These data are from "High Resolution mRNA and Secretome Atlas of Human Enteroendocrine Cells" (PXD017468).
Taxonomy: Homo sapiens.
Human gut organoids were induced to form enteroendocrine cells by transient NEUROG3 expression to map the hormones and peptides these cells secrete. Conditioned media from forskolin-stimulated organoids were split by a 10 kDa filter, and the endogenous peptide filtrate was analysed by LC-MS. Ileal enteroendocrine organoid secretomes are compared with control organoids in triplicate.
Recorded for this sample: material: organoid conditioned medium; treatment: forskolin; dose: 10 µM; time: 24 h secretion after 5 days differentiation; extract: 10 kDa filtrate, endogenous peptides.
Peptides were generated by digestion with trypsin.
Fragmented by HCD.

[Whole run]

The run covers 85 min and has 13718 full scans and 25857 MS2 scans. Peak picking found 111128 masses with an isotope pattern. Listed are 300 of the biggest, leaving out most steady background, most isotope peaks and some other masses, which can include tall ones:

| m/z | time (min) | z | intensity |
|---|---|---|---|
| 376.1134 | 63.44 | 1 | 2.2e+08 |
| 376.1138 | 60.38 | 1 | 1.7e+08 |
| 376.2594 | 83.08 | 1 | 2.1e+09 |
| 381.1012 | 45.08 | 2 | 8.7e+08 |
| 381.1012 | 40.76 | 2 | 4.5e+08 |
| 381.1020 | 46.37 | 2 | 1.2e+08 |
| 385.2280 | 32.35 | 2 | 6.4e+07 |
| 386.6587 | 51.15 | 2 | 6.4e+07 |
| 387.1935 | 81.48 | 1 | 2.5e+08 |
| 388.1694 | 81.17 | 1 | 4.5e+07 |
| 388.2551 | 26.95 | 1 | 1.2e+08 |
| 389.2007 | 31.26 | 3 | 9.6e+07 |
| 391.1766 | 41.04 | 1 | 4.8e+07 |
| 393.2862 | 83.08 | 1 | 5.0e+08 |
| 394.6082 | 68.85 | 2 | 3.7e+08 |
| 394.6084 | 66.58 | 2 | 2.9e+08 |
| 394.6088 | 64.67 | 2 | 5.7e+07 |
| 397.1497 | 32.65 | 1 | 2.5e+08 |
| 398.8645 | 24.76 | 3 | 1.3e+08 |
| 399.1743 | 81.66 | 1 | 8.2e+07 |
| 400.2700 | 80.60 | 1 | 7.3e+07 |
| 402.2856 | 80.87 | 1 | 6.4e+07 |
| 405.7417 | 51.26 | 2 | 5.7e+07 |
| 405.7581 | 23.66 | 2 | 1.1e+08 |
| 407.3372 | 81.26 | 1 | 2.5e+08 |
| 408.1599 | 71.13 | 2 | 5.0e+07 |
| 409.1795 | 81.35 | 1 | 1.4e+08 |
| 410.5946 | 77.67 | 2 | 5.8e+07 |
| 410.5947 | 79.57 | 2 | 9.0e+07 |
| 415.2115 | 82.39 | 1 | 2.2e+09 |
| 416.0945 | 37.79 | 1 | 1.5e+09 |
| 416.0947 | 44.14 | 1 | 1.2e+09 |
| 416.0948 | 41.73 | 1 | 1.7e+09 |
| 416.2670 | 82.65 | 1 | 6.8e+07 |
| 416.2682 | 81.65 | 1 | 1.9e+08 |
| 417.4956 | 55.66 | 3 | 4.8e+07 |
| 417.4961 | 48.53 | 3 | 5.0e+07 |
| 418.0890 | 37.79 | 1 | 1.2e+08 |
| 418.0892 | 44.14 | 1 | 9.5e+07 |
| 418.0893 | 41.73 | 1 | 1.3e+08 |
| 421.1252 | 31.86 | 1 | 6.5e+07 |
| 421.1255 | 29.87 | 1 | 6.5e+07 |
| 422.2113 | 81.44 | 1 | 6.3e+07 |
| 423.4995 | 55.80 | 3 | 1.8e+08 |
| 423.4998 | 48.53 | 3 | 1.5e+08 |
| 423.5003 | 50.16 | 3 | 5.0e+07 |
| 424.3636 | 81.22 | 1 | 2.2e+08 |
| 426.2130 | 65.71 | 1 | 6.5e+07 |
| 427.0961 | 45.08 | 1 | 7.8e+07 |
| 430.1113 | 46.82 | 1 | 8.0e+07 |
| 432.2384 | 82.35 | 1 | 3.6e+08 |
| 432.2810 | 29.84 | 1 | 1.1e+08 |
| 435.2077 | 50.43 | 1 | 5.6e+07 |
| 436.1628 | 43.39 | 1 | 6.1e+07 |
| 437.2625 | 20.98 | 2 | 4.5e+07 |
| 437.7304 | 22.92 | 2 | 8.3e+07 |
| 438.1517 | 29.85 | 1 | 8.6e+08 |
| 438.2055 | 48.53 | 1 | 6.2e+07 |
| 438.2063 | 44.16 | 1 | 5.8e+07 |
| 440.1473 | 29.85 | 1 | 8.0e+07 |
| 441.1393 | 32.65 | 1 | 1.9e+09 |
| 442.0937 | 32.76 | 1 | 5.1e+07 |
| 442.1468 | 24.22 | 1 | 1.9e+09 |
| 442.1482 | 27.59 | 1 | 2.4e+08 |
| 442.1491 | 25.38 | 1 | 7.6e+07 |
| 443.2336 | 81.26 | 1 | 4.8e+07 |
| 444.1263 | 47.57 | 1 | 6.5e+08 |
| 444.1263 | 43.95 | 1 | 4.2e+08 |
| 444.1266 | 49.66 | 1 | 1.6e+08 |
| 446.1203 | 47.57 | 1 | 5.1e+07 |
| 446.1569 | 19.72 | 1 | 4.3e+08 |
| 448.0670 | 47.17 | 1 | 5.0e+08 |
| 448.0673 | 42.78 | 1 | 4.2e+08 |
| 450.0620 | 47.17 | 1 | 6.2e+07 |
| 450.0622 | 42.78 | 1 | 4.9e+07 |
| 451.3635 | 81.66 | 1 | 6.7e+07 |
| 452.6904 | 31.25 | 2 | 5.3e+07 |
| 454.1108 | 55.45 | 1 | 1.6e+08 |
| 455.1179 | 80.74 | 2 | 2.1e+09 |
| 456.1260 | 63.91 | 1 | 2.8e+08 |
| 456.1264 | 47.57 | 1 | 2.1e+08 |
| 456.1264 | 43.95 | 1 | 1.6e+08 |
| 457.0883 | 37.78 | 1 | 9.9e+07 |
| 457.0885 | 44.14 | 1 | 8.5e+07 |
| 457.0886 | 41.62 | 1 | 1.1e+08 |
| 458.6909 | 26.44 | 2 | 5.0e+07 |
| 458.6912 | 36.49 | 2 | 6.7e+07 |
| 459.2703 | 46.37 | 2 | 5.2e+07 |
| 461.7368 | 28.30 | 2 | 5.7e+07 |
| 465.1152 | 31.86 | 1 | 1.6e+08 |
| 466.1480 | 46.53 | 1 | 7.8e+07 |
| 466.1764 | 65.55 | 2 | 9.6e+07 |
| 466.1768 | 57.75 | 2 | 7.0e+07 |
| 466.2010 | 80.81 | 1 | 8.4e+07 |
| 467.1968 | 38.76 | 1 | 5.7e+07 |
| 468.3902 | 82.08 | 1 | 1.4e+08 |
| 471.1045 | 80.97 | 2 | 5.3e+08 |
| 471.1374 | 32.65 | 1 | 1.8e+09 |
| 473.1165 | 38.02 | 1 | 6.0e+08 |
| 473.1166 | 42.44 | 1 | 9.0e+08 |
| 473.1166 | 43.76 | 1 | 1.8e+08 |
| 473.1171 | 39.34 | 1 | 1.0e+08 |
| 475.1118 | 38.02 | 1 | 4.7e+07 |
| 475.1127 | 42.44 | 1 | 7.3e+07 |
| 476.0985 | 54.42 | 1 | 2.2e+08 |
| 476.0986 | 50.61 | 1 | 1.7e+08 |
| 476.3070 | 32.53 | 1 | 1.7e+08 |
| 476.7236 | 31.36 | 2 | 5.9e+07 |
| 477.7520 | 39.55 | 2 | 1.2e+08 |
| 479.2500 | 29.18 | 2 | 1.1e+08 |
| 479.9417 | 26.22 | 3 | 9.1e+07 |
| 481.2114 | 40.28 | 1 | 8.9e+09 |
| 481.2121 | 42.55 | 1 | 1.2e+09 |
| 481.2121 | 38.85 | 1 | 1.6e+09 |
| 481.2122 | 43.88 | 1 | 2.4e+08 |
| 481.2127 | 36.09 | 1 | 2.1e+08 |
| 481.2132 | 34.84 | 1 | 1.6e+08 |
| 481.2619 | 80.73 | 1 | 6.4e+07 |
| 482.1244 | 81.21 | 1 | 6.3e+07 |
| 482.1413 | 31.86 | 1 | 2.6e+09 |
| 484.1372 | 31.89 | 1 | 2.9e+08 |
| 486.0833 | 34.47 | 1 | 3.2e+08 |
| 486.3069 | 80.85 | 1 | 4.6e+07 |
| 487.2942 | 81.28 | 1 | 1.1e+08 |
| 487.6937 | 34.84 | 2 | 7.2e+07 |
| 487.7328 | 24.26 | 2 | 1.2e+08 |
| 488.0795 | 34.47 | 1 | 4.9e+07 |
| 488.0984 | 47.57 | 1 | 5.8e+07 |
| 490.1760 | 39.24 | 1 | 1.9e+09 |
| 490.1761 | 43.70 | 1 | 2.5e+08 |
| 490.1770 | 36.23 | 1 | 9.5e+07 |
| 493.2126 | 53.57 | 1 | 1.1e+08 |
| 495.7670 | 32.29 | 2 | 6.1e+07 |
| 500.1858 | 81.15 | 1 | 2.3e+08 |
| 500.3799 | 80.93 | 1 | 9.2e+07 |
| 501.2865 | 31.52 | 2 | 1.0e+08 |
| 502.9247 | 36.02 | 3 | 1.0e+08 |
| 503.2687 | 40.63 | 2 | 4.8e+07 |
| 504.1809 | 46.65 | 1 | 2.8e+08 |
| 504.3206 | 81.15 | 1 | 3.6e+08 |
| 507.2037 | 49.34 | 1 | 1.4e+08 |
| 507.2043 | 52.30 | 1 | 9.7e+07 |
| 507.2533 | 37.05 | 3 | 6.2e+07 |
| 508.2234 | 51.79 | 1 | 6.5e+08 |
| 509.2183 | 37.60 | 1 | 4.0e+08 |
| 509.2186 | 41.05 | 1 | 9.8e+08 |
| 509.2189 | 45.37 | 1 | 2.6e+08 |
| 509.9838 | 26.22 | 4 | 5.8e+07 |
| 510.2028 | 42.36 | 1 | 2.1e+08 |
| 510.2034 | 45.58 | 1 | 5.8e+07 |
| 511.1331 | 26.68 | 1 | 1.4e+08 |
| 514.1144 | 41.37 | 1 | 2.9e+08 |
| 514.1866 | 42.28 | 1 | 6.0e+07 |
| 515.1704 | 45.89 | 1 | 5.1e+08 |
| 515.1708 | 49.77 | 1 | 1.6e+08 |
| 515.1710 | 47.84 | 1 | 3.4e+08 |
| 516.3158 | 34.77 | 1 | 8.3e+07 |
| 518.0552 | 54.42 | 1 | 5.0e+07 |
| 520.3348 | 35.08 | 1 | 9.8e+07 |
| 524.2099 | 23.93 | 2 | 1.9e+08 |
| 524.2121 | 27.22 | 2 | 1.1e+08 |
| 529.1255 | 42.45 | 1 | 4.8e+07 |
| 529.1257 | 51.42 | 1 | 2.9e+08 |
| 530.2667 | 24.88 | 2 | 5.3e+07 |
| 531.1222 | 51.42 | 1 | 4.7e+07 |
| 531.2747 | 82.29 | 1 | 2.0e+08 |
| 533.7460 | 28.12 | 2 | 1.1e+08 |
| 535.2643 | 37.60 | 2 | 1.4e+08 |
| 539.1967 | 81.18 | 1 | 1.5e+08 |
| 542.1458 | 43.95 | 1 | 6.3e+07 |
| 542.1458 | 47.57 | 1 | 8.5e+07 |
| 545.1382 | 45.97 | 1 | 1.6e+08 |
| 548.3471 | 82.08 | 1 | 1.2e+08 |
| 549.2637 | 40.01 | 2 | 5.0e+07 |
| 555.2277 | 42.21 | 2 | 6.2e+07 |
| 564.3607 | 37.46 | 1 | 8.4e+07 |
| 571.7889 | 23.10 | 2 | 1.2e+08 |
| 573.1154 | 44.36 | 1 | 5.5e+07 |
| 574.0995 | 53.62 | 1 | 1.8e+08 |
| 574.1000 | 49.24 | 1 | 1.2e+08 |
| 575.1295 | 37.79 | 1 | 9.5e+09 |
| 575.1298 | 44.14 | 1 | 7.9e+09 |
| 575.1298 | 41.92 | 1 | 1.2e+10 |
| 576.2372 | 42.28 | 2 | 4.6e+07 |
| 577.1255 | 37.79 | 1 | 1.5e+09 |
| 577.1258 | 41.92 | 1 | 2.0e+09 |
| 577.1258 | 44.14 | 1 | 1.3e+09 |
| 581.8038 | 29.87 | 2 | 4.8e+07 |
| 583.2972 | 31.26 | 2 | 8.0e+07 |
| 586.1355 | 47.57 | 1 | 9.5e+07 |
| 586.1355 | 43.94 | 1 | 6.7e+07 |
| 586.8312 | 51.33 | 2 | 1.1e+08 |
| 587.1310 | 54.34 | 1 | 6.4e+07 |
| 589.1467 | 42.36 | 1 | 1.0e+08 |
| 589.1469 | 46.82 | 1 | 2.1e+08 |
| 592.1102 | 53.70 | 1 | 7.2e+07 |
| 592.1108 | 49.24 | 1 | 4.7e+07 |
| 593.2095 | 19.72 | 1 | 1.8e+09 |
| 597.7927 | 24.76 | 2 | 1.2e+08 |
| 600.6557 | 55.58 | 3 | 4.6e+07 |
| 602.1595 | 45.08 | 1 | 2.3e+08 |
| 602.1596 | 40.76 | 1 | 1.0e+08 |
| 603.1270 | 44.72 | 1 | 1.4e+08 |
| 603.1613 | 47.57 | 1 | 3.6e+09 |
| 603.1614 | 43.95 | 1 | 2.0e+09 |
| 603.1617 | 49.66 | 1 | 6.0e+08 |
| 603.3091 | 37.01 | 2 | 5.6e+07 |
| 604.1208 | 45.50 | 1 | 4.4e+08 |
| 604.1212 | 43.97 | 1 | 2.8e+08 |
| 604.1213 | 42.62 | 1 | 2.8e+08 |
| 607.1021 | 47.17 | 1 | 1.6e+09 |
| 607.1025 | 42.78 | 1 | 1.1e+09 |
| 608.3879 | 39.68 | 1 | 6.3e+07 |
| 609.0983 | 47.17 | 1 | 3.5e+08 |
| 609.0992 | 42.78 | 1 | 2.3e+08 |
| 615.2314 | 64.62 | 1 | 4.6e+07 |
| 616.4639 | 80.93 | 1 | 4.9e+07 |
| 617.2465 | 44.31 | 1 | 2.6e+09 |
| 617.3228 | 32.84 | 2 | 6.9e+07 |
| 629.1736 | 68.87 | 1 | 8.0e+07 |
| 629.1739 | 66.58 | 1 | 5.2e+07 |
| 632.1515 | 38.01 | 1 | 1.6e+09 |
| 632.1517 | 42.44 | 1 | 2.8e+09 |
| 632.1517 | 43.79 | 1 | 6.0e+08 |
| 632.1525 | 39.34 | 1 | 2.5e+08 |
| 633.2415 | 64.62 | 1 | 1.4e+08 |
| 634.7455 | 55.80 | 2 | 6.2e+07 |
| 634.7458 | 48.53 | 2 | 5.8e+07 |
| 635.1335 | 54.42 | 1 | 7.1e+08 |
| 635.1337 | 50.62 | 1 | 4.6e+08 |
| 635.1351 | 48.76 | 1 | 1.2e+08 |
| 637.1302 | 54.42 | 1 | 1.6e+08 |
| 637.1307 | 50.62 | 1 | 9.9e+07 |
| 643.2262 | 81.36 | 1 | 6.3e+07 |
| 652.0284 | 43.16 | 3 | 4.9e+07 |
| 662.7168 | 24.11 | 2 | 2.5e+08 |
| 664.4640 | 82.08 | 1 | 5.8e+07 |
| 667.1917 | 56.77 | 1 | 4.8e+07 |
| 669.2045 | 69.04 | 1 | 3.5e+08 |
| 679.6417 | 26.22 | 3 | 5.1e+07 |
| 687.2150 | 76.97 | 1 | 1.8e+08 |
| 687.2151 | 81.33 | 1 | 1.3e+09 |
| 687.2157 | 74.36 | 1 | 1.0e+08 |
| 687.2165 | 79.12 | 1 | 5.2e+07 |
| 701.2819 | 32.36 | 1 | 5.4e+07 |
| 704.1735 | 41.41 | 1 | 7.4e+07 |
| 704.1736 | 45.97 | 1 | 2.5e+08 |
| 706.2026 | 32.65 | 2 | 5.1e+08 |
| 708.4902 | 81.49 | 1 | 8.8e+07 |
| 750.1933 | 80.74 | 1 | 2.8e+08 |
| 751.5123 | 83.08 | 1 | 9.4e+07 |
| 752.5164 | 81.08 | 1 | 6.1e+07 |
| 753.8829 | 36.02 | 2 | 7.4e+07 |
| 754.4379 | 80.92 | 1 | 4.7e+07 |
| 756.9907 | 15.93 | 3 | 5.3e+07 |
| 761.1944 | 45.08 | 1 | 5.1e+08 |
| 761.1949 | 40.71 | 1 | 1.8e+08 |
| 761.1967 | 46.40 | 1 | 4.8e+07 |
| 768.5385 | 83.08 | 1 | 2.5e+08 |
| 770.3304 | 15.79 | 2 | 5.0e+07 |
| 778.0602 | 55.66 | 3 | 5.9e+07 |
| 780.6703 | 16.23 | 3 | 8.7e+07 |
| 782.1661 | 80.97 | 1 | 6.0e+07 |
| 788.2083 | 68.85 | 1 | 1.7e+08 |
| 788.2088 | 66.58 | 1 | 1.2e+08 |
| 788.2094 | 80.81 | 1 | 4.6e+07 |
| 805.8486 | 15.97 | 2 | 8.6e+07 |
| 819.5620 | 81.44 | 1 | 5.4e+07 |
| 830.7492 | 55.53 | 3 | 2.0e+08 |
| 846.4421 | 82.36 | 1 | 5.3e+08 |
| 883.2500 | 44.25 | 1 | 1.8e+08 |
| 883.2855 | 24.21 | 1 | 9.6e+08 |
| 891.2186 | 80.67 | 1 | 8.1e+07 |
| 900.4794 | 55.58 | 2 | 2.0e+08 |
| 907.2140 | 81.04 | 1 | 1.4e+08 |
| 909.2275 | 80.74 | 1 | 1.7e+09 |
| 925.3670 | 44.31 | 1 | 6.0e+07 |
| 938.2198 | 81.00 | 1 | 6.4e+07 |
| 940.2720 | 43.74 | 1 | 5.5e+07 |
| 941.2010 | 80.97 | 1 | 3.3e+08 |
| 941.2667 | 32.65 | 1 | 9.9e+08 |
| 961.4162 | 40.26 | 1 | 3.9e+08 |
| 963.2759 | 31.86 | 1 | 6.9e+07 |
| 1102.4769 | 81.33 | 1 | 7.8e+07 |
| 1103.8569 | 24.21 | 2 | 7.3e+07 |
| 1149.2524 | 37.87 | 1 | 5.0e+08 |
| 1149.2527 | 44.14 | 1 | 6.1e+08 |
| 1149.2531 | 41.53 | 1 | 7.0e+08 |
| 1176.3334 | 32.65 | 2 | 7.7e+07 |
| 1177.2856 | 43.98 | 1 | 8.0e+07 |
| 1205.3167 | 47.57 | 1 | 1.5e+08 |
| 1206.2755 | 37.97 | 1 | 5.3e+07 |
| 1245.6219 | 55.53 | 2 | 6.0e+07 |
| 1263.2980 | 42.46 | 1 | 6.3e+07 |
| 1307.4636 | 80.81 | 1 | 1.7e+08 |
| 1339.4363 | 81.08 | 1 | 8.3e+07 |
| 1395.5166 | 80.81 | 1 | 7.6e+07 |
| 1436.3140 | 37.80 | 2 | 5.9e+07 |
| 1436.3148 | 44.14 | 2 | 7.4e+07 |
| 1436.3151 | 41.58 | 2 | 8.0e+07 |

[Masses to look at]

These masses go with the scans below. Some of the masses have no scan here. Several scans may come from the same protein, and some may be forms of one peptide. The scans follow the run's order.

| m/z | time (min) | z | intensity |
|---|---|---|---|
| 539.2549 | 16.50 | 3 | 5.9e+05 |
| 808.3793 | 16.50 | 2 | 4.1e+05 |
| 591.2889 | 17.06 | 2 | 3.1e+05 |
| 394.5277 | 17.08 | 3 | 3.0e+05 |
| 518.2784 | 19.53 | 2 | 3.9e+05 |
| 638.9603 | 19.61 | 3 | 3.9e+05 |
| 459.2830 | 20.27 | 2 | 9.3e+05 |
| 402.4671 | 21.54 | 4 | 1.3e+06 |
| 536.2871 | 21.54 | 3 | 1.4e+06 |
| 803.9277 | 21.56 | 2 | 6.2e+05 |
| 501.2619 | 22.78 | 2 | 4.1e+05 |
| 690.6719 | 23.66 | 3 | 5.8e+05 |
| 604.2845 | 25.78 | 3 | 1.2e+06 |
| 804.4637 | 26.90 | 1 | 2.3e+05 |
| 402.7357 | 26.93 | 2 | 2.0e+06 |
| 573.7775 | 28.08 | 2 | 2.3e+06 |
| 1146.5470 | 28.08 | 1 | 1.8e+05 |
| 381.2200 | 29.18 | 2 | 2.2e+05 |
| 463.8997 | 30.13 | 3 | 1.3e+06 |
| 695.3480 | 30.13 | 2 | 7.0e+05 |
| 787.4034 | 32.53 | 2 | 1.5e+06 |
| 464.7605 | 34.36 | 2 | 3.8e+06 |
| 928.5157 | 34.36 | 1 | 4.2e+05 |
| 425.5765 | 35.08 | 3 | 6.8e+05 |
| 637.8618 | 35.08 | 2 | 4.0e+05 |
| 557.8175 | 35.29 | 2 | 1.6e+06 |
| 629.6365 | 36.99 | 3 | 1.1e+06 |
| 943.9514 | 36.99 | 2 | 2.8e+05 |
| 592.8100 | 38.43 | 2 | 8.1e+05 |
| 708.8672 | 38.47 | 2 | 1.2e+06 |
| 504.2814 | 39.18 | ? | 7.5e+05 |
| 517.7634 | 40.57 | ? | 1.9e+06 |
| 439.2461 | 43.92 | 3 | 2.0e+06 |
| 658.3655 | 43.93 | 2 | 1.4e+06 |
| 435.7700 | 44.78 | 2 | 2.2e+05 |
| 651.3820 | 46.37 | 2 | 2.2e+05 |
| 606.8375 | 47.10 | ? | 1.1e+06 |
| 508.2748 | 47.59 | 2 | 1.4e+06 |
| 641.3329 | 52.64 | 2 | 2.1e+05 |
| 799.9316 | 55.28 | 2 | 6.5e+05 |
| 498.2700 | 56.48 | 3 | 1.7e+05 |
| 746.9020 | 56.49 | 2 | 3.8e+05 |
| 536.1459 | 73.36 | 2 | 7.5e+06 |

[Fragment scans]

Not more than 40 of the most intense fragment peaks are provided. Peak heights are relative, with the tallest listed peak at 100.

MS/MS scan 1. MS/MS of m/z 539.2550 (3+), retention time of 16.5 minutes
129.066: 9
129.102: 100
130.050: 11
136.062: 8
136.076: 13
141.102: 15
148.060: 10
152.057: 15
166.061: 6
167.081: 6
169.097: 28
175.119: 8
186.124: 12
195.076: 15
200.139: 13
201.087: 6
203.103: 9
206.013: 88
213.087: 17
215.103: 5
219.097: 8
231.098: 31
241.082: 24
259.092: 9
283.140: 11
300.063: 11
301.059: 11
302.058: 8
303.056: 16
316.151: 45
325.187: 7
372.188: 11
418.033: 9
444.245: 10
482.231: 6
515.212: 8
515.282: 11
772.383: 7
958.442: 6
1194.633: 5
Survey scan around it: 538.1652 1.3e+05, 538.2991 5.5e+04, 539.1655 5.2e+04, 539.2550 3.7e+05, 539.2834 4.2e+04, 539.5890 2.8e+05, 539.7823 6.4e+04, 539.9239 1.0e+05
Peak labels: 130.050 = y1-H2O | 148.060 = y1 | 201.087 = y2-H2O | 219.097 = y2 | 231.098 = a2 | 241.082 = b2-H2O | 259.092 = b2 | 316.151 = y3 | 372.188 = int(DGKA) | 444.245 = y4 | 515.282 = y5 | 772.383 = y8 | 958.442 = y10
Putative peptide: EEVDGKADGAEAKPAE
Estimated probability: 99%
Other candidates: n/a

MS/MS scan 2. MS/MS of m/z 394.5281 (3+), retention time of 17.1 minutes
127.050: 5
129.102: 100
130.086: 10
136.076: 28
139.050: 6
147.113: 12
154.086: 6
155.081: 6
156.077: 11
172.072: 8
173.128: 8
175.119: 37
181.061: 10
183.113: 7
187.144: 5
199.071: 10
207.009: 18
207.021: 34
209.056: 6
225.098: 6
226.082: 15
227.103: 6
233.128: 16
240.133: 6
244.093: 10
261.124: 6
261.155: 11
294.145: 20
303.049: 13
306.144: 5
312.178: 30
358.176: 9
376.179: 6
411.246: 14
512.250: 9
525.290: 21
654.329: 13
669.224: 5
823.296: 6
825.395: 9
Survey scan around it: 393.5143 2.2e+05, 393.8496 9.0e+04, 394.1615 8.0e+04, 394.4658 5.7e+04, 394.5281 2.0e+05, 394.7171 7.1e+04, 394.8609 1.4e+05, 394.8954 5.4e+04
Peak labels: 175.119 = y1 | 226.082 = b2-H2O | 244.093 = b2 | 312.178 = y2 | 376.179 = y6-NH3++ | 411.246 = y3 | 525.290 = y4 | 654.329 = y5 | 825.395 = y7
Putative peptide: ENLGNENVHR
Estimated probability: 99%
Other candidates: n/a

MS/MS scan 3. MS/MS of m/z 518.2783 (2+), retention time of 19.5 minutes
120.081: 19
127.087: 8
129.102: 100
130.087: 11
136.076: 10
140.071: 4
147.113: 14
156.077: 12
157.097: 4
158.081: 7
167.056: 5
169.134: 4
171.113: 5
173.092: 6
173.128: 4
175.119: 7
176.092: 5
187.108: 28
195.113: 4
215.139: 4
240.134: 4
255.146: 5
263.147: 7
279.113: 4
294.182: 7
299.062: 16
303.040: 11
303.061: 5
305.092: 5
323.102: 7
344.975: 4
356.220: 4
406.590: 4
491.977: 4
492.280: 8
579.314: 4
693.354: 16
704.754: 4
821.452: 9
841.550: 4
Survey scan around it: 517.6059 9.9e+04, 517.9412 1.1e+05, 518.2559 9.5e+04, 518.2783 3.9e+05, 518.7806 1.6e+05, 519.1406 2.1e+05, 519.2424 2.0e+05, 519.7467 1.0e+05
Peak labels: 120.081 = F immonium | 129.102 = y1-H2O | 130.087 = y1-NH3 | 147.113 = y1 | 187.108 = a2 | 294.182 = y2 | 492.280 = y4 | 579.314 = y5 | 693.354 = y6 | 821.452 = y7
Putative peptide: DVKNSPTFK
Estimated probability: 99%
Other candidates: n/a

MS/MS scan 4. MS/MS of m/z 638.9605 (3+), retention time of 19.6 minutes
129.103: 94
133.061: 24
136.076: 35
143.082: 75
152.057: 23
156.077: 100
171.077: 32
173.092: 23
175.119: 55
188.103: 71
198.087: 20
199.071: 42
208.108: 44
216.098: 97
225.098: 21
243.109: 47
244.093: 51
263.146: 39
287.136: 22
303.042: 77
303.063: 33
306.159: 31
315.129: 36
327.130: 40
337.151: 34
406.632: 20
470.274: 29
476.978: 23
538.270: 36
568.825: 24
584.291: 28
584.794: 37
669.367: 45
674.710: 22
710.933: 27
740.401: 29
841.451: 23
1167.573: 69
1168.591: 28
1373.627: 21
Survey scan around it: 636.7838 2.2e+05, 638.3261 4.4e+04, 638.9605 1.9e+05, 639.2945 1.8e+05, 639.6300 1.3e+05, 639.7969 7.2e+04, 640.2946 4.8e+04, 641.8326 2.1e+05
Peak labels: 156.077 = y1 | 188.103 = a2 | 198.087 = b2-H2O | 199.071 = b2-NH3 | 216.098 = b2 | 225.098 = y2-H2O | 243.109 = y2 | 287.136 = int(QAS) | 315.129 = int(DQA) | 327.130 = int(PDN) | 470.274 = y4 | 584.291 = y11++ | 584.794 = y11++ iso1 | 669.367 = y6 | 740.401 = y7 | 841.451 = y8 | 1167.573 = y11
Putative peptide: NTDQASMPDNTAAQKVSH
Estimated probability: 90%
Other candidates: n/a

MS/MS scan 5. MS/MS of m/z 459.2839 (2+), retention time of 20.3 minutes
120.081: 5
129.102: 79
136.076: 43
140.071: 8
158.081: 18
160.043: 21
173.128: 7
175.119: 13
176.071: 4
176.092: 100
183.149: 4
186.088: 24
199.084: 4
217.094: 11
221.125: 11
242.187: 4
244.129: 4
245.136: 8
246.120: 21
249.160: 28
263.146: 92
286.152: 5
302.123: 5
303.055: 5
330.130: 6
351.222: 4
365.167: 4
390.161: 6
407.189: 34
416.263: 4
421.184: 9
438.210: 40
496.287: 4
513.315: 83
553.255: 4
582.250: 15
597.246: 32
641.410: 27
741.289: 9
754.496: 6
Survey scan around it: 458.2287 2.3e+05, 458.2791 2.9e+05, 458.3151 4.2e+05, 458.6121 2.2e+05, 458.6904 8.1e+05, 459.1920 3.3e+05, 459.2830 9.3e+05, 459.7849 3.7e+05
Peak labels: 136.076 = Y immonium | 175.119 = y1 | 249.160 = a2 | 286.152 = y2-NH3 | 416.263 = y3 | 496.287 = y4-NH3 | 513.315 = y4 | 641.410 = y5 | 754.496 = y6
Putative peptide: YLKPIQR
Estimated probability: 99%
Other candidates: n/a

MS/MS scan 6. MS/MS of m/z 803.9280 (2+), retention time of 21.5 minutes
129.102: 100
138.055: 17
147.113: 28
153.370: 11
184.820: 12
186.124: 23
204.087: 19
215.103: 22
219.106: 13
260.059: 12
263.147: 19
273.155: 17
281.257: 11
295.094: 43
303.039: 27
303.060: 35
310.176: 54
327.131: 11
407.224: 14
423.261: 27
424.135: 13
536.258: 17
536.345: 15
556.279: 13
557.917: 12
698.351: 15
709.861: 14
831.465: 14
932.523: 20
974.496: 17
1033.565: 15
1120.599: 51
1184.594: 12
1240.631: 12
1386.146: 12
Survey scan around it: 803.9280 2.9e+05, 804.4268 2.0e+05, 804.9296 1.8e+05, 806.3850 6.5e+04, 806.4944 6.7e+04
Peak labels: 129.102 = y1-H2O | 147.113 = y1 | 215.103 = b2 | 273.155 = int(SGK) | 310.176 = y2 | 423.261 = y3 | 536.258 = b11++ | 536.345 = y4 | 556.279 = b6-H2O | 831.465 = y7 | 932.523 = y8 | 1033.565 = y9 | 1120.599 = y10 | 1184.594 = b12
Putative peptide: VDSGKSTTTGHLIYK
Estimated probability: 99%
Other candidates: n/a

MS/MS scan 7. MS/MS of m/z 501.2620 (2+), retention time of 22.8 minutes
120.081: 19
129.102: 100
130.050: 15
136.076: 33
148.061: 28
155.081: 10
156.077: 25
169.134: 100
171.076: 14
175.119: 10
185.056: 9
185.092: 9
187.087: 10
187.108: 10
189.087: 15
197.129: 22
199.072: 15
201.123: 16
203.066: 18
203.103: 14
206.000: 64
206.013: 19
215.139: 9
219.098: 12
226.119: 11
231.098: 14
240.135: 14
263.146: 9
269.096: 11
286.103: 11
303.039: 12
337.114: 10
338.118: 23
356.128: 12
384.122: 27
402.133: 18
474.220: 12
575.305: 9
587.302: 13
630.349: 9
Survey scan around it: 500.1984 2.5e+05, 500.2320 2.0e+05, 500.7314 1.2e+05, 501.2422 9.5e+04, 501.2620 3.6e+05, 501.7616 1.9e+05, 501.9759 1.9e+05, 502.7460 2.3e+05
Peak labels: 130.050 = y1-H2O | 148.061 = y1 | 169.134 = a2 | 197.129 = b2 | 219.098 = y2 | 474.220 = int(TEKD) | 575.305 = y5
Putative peptide: PVTEKDLAE
Estimated probability: 60%
Other candidates: n/a

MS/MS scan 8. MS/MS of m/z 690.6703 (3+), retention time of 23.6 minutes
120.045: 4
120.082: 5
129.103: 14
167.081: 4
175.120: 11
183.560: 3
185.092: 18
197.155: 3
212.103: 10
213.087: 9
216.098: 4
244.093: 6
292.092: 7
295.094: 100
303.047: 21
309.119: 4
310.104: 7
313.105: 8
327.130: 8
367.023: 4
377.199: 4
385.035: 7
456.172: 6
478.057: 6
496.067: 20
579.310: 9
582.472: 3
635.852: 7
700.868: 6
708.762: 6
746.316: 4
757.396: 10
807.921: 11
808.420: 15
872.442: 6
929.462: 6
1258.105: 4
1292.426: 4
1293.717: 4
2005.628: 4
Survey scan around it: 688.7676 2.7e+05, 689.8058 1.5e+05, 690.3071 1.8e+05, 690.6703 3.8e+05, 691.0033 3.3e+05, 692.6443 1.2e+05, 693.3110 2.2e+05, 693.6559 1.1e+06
Peak labels: 175.120 = y1 | 185.092 = a2 | 213.087 = b2 | 309.119 = b3-H2O | 310.104 = b3-NH3 | 327.130 = b3 | 456.172 = b4 | 579.310 = y10++ | 635.852 = y11++ | 757.396 = y13++ | 807.921 = y14++ | 808.420 = y14++ iso1 | 872.442 = y15++ | 929.462 = y16++
Putative peptide: DPNETNEIANANSRQQIR
Estimated probability: 90%
Other candidates: n/a

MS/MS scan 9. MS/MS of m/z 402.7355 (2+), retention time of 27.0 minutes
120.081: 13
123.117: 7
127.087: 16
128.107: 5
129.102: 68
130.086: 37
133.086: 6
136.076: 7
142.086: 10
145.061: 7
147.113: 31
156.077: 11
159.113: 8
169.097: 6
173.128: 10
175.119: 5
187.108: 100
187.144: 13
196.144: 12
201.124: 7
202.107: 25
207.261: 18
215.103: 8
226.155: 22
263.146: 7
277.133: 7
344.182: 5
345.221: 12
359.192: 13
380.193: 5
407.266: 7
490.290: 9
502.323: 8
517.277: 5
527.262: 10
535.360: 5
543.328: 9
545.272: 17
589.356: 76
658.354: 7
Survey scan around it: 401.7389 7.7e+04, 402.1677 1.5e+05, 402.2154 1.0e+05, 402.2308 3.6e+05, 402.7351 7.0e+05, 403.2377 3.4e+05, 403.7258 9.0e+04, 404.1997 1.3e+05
Peak labels: 120.081 = F immonium | 129.102 = y1-H2O | 130.086 = y1-NH3 | 145.061 = a2 | 147.113 = y1 | 345.221 = y6++ | 380.193 = b4-H2O | 407.266 = y3 | 517.277 = a5 | 527.262 = b5-H2O | 535.360 = y4 | 545.272 = b5 | 658.354 = b6
Putative peptide: DGPKFLK
Estimated probability: 99%
Other candidates: n/a

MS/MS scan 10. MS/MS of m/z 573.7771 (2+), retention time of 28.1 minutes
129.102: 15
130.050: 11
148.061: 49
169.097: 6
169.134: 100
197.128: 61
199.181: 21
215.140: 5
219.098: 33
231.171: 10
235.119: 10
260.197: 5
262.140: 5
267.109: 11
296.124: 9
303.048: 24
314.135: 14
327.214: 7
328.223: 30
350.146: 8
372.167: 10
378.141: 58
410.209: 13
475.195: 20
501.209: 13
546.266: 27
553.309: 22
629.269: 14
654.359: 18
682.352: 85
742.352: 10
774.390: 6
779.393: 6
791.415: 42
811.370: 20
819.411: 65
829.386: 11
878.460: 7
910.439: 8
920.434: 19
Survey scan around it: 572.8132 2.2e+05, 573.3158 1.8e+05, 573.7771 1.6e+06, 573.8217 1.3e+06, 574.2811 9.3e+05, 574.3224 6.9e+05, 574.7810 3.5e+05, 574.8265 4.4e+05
Peak labels: 130.050 = y1-H2O | 148.061 = y1 | 219.098 = y2 | 372.167 = b3 | 501.209 = b4 | 629.269 = b5 | 742.352 = b6 | 811.370 = b7-H2O | 829.386 = b7 | 910.439 = b8-H2O
Putative peptide: AYHEQLSVAE
Estimated probability: 99%
Other candidates: n/a

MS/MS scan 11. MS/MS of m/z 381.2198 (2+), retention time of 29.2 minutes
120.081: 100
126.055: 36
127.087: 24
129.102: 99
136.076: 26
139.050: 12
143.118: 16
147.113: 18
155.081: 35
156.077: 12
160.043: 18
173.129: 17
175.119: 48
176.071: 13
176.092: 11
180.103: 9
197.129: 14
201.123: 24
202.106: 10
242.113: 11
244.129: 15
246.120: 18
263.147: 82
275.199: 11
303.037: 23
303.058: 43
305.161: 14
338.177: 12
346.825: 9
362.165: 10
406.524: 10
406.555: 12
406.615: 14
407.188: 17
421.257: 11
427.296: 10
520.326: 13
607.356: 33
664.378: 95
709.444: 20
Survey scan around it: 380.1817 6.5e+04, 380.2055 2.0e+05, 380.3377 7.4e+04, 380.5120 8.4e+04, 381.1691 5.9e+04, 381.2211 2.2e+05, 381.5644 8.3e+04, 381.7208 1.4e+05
Peak labels: 120.081 = F immonium | 127.087 = a2 | 155.081 = b2 | 175.119 = y1 | 242.113 = b3 | 244.129 = int(GSV) | 305.161 = y2-NH3 | 421.257 = y3 | 520.326 = y4 | 607.356 = y5 | 664.378 = y6
Putative peptide: PGSVVFR
Estimated probability: 98%
Other candidates: n/a

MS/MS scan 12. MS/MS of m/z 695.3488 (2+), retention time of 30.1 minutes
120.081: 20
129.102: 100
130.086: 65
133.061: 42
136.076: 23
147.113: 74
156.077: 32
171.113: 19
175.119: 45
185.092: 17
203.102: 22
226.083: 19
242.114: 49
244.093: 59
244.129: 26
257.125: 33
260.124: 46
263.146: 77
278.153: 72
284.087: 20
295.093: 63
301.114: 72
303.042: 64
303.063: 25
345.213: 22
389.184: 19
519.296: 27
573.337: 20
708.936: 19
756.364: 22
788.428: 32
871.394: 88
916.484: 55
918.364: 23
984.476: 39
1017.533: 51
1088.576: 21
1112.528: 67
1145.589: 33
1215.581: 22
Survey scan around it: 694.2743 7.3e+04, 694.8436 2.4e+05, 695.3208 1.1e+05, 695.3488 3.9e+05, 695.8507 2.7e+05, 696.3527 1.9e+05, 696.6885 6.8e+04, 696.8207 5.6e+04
Peak labels: 129.102 = y1-H2O | 130.086 = y1-NH3 | 147.113 = y1 | 226.083 = int(GEG-H2O) | 244.093 = int(GEG) | 278.153 = y2 | 284.087 = b3-H2O | 389.184 = y3-NH3 | 519.296 = y4 | 756.364 = b7 | 871.394 = b8 | 984.476 = b9 | 1112.528 = b10
Putative peptide: DGEGQRIDIQMK
Estimated probability: 99%
Other candidates: n/a

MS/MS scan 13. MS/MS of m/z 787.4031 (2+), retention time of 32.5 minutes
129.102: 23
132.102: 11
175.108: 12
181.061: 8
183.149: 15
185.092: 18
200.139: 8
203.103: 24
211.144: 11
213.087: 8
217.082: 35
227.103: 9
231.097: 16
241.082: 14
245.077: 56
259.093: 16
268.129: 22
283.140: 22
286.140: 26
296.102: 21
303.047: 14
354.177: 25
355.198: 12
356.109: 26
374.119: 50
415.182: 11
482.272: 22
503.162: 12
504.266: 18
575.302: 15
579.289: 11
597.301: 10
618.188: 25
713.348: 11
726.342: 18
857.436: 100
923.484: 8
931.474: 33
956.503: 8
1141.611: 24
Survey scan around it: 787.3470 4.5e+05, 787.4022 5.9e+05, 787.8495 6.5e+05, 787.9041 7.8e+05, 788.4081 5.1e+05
Peak labels: 132.102 = y1 | 175.108 = a2 | 185.092 = b2-H2O | 203.103 = b2 | 286.140 = b3-H2O | 355.198 = int(PEK) | 415.182 = b4-H2O | 713.348 = b13-NH3++ | 931.474 = y8 | 1141.611 = y10
Putative peptide: TTTEPLPEKTQESL
Estimated probability: 85%
Other candidates: n/a

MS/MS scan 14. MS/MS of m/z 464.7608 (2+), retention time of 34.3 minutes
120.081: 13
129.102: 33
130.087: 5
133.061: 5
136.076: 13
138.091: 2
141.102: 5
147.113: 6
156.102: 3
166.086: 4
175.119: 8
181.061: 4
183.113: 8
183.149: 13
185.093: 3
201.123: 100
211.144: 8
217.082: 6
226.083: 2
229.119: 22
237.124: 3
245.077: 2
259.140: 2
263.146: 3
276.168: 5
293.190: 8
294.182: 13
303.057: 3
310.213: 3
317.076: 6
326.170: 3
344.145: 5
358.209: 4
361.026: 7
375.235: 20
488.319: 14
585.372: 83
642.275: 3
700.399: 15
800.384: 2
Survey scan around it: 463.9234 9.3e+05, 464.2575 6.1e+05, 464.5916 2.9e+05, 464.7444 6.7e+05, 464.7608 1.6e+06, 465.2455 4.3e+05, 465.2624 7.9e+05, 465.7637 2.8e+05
Peak labels: 175.119 = y1 | 201.123 = a2 | 229.119 = b2 | 326.170 = b3 | 358.209 = y3-NH3 | 375.235 = y3 | 488.319 = y4 | 700.399 = y6
Putative peptide: EVPDISIR
Estimated probability: 95%
Other candidates: n/a

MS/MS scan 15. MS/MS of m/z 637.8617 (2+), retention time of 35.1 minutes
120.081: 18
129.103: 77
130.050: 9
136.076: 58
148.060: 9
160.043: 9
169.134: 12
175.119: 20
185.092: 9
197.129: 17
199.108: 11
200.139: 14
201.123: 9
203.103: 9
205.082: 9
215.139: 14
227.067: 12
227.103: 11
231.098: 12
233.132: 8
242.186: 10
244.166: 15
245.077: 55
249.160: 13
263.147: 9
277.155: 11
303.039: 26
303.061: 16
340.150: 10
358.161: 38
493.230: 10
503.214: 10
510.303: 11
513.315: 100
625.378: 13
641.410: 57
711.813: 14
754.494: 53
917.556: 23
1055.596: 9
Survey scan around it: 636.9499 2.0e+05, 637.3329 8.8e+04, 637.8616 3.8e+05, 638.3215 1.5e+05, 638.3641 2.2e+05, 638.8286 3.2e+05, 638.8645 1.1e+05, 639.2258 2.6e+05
Relative to scan 5, the neutral mass is about 357.16 Da heavier. The peaks in common include that scan's y1, y4, y5 and y6.
Peak labels: 136.076 = Y immonium | 175.119 = y1 | 227.067 = b2-H2O | 242.186 = int(LK) | 245.077 = b2 | 249.160 = int(LY-CO) | 277.155 = int(LY) | 340.150 = b3-H2O | 358.161 = b3 | 503.214 = b4-H2O | 513.315 = y4 | 641.410 = y5 | 754.494 = y6 | 917.556 = y7
Putative peptide: EDLYLKPIQR
Estimated probability: 99%
Other candidates: n/a

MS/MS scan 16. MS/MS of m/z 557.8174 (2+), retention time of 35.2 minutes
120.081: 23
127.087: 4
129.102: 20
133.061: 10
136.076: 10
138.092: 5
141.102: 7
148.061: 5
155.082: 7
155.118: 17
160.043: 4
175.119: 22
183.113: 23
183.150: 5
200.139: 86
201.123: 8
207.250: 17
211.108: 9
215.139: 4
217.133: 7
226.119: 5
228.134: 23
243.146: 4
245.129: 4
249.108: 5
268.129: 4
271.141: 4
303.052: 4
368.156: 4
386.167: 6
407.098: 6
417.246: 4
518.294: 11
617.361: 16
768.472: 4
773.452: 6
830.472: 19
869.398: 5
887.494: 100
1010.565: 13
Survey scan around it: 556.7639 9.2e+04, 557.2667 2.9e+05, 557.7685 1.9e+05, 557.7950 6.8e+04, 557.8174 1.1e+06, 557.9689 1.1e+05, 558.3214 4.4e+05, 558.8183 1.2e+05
Peak labels: 175.119 = y1 | 183.113 = int(VT-H2O) | 200.139 = a2 | 201.123 = int(VT) | 211.108 = b2-NH3 | 215.139 = int(TI) | 228.134 = b2 | 268.129 = b3-NH3 | 271.141 = int(GGGV) | 417.246 = y3 | 518.294 = y4 | 617.361 = y5 | 773.452 = y7 | 830.472 = y8 | 887.494 = y9
Putative peptide: NLGGGVVTIER
Estimated probability: 99%
Other candidates: n/a

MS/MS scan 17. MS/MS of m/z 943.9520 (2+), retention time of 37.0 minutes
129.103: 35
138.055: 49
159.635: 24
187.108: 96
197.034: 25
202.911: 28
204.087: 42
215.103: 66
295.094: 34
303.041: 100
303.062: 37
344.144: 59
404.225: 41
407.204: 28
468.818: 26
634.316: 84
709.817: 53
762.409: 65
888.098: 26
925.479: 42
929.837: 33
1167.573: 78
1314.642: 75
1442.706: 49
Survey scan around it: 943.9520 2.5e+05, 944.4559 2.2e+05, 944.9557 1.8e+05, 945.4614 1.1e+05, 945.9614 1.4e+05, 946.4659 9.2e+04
Peak labels: 187.108 = a2 | 215.103 = b2 | 344.144 = b3 | 404.225 = y4 | 634.316 = y6 | 762.409 = y7 | 925.479 = y8 | 1167.573 = y10 | 1314.642 = y11 | 1442.706 = y12
Putative peptide: DVETQFNQYKTEAASR
Estimated probability: 99%
Other candidates: n/a

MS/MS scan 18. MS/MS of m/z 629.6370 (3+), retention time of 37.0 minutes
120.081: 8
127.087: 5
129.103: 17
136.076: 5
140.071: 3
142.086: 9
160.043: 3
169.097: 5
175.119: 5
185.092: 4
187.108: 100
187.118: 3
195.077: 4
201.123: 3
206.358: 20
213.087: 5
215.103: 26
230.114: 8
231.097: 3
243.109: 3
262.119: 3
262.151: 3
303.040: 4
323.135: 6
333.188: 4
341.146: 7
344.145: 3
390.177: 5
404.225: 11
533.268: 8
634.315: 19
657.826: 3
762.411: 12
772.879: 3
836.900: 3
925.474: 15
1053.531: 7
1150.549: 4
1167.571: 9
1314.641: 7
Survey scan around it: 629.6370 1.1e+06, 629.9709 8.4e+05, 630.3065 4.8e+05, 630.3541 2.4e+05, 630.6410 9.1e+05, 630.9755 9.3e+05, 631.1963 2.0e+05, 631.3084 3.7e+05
The same neutral mass as scan 17, at another charge and at about the same time. The peaks in common include that scan's b2, b3, y4, y6, y7, y8, y10 and y11.
Peak labels: 120.081 = F immonium | 136.076 = Y immonium | 175.119 = y1 | 187.108 = a2 | 213.087 = int(ET-H2O) | 215.103 = b2 | 230.114 = int(TQ) | 231.097 = int(ET) | 243.109 = int(NQ) | 262.119 = int(FN) | 262.151 = y2 | 333.188 = y3 | 344.145 = b3 | 390.177 = int(QFN) | 404.225 = y4 | 533.268 = y5 | 634.315 = y6 | 657.826 = y11++ | 762.411 = y7 | 836.900 = y14++ | 925.474 = y8 | 1053.531 = y9 | 1150.549 = y10-NH3 | 1167.571 = y10 | 1314.641 = y11
Putative peptide: DVETQFNQYKTEAASR
Estimated probability: 99%
Other candidates: n/a

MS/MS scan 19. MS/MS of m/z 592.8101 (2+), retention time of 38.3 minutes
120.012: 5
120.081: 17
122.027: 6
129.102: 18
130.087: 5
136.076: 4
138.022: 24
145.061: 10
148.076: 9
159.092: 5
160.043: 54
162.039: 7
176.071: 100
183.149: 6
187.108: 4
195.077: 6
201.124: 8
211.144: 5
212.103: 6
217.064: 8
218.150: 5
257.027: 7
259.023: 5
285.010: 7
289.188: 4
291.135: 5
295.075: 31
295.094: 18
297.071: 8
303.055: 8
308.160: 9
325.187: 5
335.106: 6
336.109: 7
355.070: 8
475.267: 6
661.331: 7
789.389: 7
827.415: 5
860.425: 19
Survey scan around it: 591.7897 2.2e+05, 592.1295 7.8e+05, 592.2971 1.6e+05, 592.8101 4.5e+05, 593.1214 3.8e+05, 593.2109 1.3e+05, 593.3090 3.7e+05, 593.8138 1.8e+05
Peak labels: 129.102 = y1-H2O | 130.087 = y1-NH3 | 159.092 = W immonium | 195.077 = b2-NH3 | 201.124 = y2-NH3 | 212.103 = b2 | 218.150 = y2 | 289.188 = y3 | 308.160 = b3-NH3 | 325.187 = b3 | 475.267 = y4 | 661.331 = y6 | 789.389 = y7 | 860.425 = y8
Putative peptide: NPLAQADWAAK
Estimated probability: 99%
Other candidates: n/a

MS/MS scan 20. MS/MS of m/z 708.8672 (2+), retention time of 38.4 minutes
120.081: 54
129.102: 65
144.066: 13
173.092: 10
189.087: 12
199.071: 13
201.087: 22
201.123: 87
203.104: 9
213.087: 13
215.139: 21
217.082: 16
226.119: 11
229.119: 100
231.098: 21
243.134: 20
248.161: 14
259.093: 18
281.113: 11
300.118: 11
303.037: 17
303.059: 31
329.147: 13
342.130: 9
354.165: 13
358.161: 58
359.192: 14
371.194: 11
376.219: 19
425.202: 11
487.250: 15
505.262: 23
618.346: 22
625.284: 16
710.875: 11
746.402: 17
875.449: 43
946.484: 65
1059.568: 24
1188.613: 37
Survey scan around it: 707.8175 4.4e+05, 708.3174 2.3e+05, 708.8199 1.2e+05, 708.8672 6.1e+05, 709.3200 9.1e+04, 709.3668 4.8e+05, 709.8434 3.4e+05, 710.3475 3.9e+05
Peak labels: 129.102 = y1-H2O | 173.092 = int(AE-CO) | 201.087 = int(AE) | 201.123 = a2 | 215.139 = int(EL-CO) | 229.119 = b2 | 231.098 = int(EE-CO) | 243.134 = int(EL) | 248.161 = y2 | 259.093 = int(EE) | 329.147 = int(AEQ) | 358.161 = b3 | 359.192 = y3-NH3 | 371.194 = int(EQL) | 376.219 = y3 | 487.250 = y4-H2O | 505.262 = y4 | 618.346 = y5 | 746.402 = y6 | 875.449 = y7 | 946.484 = y8 | 1059.568 = y9 | 1188.613 = y10
Putative peptide: VEELAEQLEQTK
Estimated probability: 99%
Other candidates: n/a

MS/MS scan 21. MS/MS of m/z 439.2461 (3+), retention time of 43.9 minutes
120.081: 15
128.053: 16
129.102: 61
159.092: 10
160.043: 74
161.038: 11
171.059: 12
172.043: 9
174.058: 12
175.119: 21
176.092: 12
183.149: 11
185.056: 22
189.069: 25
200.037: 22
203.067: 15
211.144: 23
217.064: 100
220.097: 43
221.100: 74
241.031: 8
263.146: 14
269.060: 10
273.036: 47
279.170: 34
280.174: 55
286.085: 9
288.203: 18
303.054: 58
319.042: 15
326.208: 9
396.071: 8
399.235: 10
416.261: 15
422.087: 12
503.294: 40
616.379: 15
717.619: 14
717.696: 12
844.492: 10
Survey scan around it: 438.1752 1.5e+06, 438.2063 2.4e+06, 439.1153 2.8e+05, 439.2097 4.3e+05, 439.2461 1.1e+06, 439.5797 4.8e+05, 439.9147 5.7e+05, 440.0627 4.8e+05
Peak labels: 175.119 = y1 | 203.067 = a2 | 288.203 = y2 | 399.235 = y3-NH3 | 416.261 = y3 | 503.294 = y4 | 616.379 = y5 | 844.492 = y7
Putative peptide: DDLKVELSQLR
Estimated probability: 90%
Other candidates: n/a

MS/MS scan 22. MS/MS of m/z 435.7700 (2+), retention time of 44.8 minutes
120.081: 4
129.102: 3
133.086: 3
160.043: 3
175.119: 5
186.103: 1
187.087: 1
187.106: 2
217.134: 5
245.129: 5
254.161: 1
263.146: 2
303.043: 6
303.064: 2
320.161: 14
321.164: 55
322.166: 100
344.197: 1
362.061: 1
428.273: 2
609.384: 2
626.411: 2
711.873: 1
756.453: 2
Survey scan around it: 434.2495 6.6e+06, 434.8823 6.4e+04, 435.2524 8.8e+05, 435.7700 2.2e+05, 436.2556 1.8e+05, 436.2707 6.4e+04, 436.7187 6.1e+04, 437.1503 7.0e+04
Peak labels: 120.081 = F immonium | 175.119 = y1 | 217.134 = a2 | 245.129 = b2 | 344.197 = b3 | 428.273 = y3 | 609.384 = y5-NH3 | 626.411 = y5 | 756.453 = y6-NH3
Putative peptide: PFVVPRR
Estimated probability: 65%
Other candidates: n/a

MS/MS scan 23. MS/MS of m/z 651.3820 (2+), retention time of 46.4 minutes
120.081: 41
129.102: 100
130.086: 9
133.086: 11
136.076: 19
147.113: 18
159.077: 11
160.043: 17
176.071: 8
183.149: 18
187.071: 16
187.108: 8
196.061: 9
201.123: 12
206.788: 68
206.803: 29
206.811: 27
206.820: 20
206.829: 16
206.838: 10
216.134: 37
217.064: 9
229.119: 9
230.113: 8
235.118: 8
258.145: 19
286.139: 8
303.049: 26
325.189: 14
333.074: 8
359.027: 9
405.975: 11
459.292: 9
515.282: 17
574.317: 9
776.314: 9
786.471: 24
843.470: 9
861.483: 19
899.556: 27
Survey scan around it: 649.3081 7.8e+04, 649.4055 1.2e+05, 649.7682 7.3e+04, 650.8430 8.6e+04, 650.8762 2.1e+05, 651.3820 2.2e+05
Peak labels: 129.102 = y1-H2O | 130.086 = y1-NH3 | 147.113 = y1 | 159.077 = a2 | 187.071 = b2 | 258.145 = y2-NH3 | 286.139 = int(VDA) | 459.292 = y4 | 515.282 = b5 | 574.317 = y5 | 786.471 = y7 | 899.556 = y8
Putative peptide: DASKILVDALQK via the M+1 peak
Estimated probability: 99%
Other candidates: n/a

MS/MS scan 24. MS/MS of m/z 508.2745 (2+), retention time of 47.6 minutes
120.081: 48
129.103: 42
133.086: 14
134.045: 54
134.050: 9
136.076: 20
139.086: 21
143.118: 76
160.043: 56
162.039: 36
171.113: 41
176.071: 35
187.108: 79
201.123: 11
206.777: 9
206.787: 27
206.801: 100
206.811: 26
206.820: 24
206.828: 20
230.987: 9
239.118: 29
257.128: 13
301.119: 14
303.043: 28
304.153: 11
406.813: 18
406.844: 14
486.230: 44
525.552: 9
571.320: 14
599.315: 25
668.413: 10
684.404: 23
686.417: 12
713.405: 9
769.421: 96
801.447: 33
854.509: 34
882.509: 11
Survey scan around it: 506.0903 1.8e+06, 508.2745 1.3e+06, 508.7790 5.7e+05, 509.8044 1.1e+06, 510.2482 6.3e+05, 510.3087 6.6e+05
Peak labels: 134.045 = y1 | 187.108 = a2 | 304.153 = y3 | 486.230 = b4 | 571.320 = a5 | 599.315 = b5 | 668.413 = y6-H2O | 686.417 = y6 | 769.421 = b7 | 801.447 = y7 | 854.509 = a8 | 882.509 = b8
Putative peptide: DVDRIIGLD
Estimated probability: 99%
Other candidates: n/a

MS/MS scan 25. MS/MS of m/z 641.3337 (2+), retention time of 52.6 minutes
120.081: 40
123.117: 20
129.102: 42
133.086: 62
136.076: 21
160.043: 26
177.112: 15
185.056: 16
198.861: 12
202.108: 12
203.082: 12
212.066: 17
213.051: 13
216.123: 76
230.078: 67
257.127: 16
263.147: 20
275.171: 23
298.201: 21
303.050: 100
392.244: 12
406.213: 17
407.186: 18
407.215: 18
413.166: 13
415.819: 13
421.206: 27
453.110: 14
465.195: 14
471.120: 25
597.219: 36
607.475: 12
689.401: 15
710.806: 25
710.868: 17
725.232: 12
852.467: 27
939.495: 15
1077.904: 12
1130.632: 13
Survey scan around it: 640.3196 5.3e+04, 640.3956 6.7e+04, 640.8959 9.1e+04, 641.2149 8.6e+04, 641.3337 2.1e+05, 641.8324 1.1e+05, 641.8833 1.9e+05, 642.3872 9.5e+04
Peak labels: 129.102 = y1-H2O | 136.076 = Y immonium | 212.066 = b2-H2O | 213.051 = b2-NH3 | 230.078 = b2 | 275.171 = y3 | 406.213 = y4 | 413.166 = b4-NH3 | 421.206 = int(LSYG) | 689.401 = y7 | 852.467 = y8 | 939.495 = y9
Putative peptide: DNLSYGLLMGAK
Estimated probability: 99%
Other candidates: n/a

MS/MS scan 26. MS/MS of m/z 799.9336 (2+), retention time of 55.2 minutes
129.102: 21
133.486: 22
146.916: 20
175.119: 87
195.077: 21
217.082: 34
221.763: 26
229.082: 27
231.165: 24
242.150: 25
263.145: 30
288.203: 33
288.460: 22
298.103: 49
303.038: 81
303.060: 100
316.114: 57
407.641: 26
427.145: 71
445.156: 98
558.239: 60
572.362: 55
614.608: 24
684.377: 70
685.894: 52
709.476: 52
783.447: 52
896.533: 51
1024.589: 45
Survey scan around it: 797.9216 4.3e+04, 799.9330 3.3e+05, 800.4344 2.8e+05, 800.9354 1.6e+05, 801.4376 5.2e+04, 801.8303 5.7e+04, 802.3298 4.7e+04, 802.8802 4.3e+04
Peak labels: 175.119 = y1 | 217.082 = int(SE) | 229.082 = b2 | 242.150 = int(LQ) | 288.203 = y2 | 298.103 = b3-H2O | 316.114 = b3 | 427.145 = b4-H2O | 445.156 = b4 | 558.239 = b5 | 572.362 = y4 | 684.377 = y5-NH3 | 685.894 = y11++ | 783.447 = y6-NH3 | 896.533 = y7-NH3 | 1024.589 = y8-NH3
Putative peptide: [Acetyl]-ADSELQLVEQRIR
Estimated probability: 90%
Other candidates: n/a

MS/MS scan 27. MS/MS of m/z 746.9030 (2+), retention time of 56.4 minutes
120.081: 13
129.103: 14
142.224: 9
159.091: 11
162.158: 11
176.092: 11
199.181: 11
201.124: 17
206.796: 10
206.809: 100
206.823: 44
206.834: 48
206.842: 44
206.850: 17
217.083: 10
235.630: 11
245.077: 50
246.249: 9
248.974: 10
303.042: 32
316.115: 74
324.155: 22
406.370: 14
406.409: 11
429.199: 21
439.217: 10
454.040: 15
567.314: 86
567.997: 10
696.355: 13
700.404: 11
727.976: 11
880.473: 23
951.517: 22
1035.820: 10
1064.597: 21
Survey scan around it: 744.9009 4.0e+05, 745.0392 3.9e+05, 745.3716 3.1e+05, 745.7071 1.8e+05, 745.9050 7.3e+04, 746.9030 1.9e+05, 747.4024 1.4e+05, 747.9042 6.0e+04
Peak labels: 129.103 = y1-H2O | 217.083 = a2 | 245.077 = b2 | 316.115 = b3 | 324.155 = int(EPP) | 429.199 = b4 | 567.314 = y5 | 696.355 = y6 | 880.473 = y8 | 951.517 = y9 | 1064.597 = y10
Putative peptide: DEAILAALEPPEPK
Estimated probability: 99%
Other candidates: n/a

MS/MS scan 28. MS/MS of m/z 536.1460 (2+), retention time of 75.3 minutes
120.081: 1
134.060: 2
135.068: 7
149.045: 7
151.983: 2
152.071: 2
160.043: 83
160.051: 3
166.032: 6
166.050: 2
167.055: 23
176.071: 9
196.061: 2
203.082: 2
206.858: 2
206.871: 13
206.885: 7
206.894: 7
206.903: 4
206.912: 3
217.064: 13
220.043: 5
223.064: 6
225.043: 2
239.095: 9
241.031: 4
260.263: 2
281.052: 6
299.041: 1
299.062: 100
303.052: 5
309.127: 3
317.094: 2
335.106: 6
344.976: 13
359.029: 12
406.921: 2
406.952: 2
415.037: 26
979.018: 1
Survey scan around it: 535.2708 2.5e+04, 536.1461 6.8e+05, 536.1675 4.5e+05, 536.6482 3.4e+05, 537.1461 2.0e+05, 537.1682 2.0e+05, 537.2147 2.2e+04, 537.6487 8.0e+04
Peak labels: none
Putative peptide: not identified

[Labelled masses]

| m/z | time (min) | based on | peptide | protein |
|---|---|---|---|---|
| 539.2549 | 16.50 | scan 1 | EEVDGKADGAEAKPAE | MYH9 |
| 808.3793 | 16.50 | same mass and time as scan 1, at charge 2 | EEVDGKADGAEAKPAE | MYH9 |
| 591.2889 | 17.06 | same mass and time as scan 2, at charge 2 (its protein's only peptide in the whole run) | ENLGNENVHR | KPNB1 (rests on one peptide) |
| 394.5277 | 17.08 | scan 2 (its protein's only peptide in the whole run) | ENLGNENVHR | KPNB1 (rests on one peptide) |
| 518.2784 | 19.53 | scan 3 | DVKNSPTFK | TPD52 |
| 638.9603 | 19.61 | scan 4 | NTDQASMPDNTAAQKVSH | MYH9 |
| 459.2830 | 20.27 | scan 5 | YLKPIQR | EEF2 |
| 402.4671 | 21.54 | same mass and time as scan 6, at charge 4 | VDSGKSTTTGHLIYK | EEF1A1 (or a close relative) |
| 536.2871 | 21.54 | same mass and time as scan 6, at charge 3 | VDSGKSTTTGHLIYK | EEF1A1 (or a close relative) |
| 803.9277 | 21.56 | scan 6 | VDSGKSTTTGHLIYK | EEF1A1 (or a close relative) |
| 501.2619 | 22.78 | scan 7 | PVTEKDLAE (uncertain) | FLNB, if the peptide is right |
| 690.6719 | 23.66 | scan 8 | DPNETNEIANANSRQQIR | RPL19 |
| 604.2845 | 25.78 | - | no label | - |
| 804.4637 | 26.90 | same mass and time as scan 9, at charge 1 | DGPKFLK | EEF1A1 (or a close relative) |
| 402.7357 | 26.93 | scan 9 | DGPKFLK | EEF1A1 (or a close relative) |
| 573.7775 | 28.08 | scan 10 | AYHEQLSVAE | TUBA1A (or a close relative) |
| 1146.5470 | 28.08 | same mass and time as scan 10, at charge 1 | AYHEQLSVAE | TUBA1A (or a close relative) |
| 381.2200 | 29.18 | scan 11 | PGSVVFR | ATP6AP2 |
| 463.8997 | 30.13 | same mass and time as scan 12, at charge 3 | DGEGQRIDIQMK | FLNB |
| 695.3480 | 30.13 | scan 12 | DGEGQRIDIQMK | FLNB |
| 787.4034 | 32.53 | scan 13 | TTTEPLPEKTQESL | TPD52 |
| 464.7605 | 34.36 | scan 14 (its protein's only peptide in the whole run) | EVPDISIR | SPMIP7 (rests on one peptide) |
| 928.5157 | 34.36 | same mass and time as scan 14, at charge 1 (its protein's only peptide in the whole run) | EVPDISIR | SPMIP7 (rests on one peptide) |
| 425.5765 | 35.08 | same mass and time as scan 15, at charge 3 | EDLYLKPIQR | EEF2 |
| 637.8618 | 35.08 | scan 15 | EDLYLKPIQR | EEF2 |
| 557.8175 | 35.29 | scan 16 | NLGGGVVTIER | RPL22 |
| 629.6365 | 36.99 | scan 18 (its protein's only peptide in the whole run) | DVETQFNQYKTEAASR | MUC1 (rests on one peptide) |
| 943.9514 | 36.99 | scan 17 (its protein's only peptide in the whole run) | DVETQFNQYKTEAASR | MUC1 (rests on one peptide) |
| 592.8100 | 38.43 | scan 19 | NPLAQADWAAK | MYH9 |
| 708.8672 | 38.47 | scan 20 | VEELAEQLEQTK | MYH9 |
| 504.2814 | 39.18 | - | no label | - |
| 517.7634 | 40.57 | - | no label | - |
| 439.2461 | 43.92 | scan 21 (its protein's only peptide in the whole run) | DDLKVELSQLR | RPL35 (rests on one peptide) |
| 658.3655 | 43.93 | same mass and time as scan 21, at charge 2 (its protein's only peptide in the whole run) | DDLKVELSQLR | RPL35 (rests on one peptide) |
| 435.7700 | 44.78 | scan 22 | PFVVPRR (uncertain) | MYH9, if the peptide is right |
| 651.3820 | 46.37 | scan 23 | DASKILVDALQK via the M+1 peak | ATP6AP2 |
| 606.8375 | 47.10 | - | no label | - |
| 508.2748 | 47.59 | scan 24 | DVDRIIGLD | MYH9 |
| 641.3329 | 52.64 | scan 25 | DNLSYGLLMGAK | WNT11 |
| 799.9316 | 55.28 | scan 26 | [Acetyl]-ADSELQLVEQRIR | APRT |
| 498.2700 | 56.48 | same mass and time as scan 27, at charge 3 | DEAILAALEPPEPK | CDC42 |
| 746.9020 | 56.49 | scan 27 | DEAILAALEPPEPK | CDC42 |
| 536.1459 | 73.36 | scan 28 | no label | - |

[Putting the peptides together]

- Scans 1, 4, 19, 20 and 24: 5 peptides of Myosin-9 (MYH9, P35579). These scans cover residues 19-29, 359-376, 614-622, 1198-1209 and 1945-1960 of its 1960 residues. Scan 22 may belong here too.
- Scans 3 and 13: 2 peptides of Tumor protein D52 (TPD52, P55327). These scans cover residues 167-175 and 211-224 of its 224 residues.
- Scans 5 and 15: 2 peptides of Elongation factor 2 (EEF2, P13639). These scans cover residues 440-449 of its 858 residues.
- Scans 6 and 9: 2 peptides of Elongation factor 1-alpha 1 (EEF1A1, P68104). These scans cover residues 16-30 and 389-395 of its 462 residues. Each could also come from a close relative.
- Scans 11 and 23: 2 peptides of Renin receptor (ATP6AP2, O75787). These scans cover residues 25-31 and 235-246 of its 350 residues.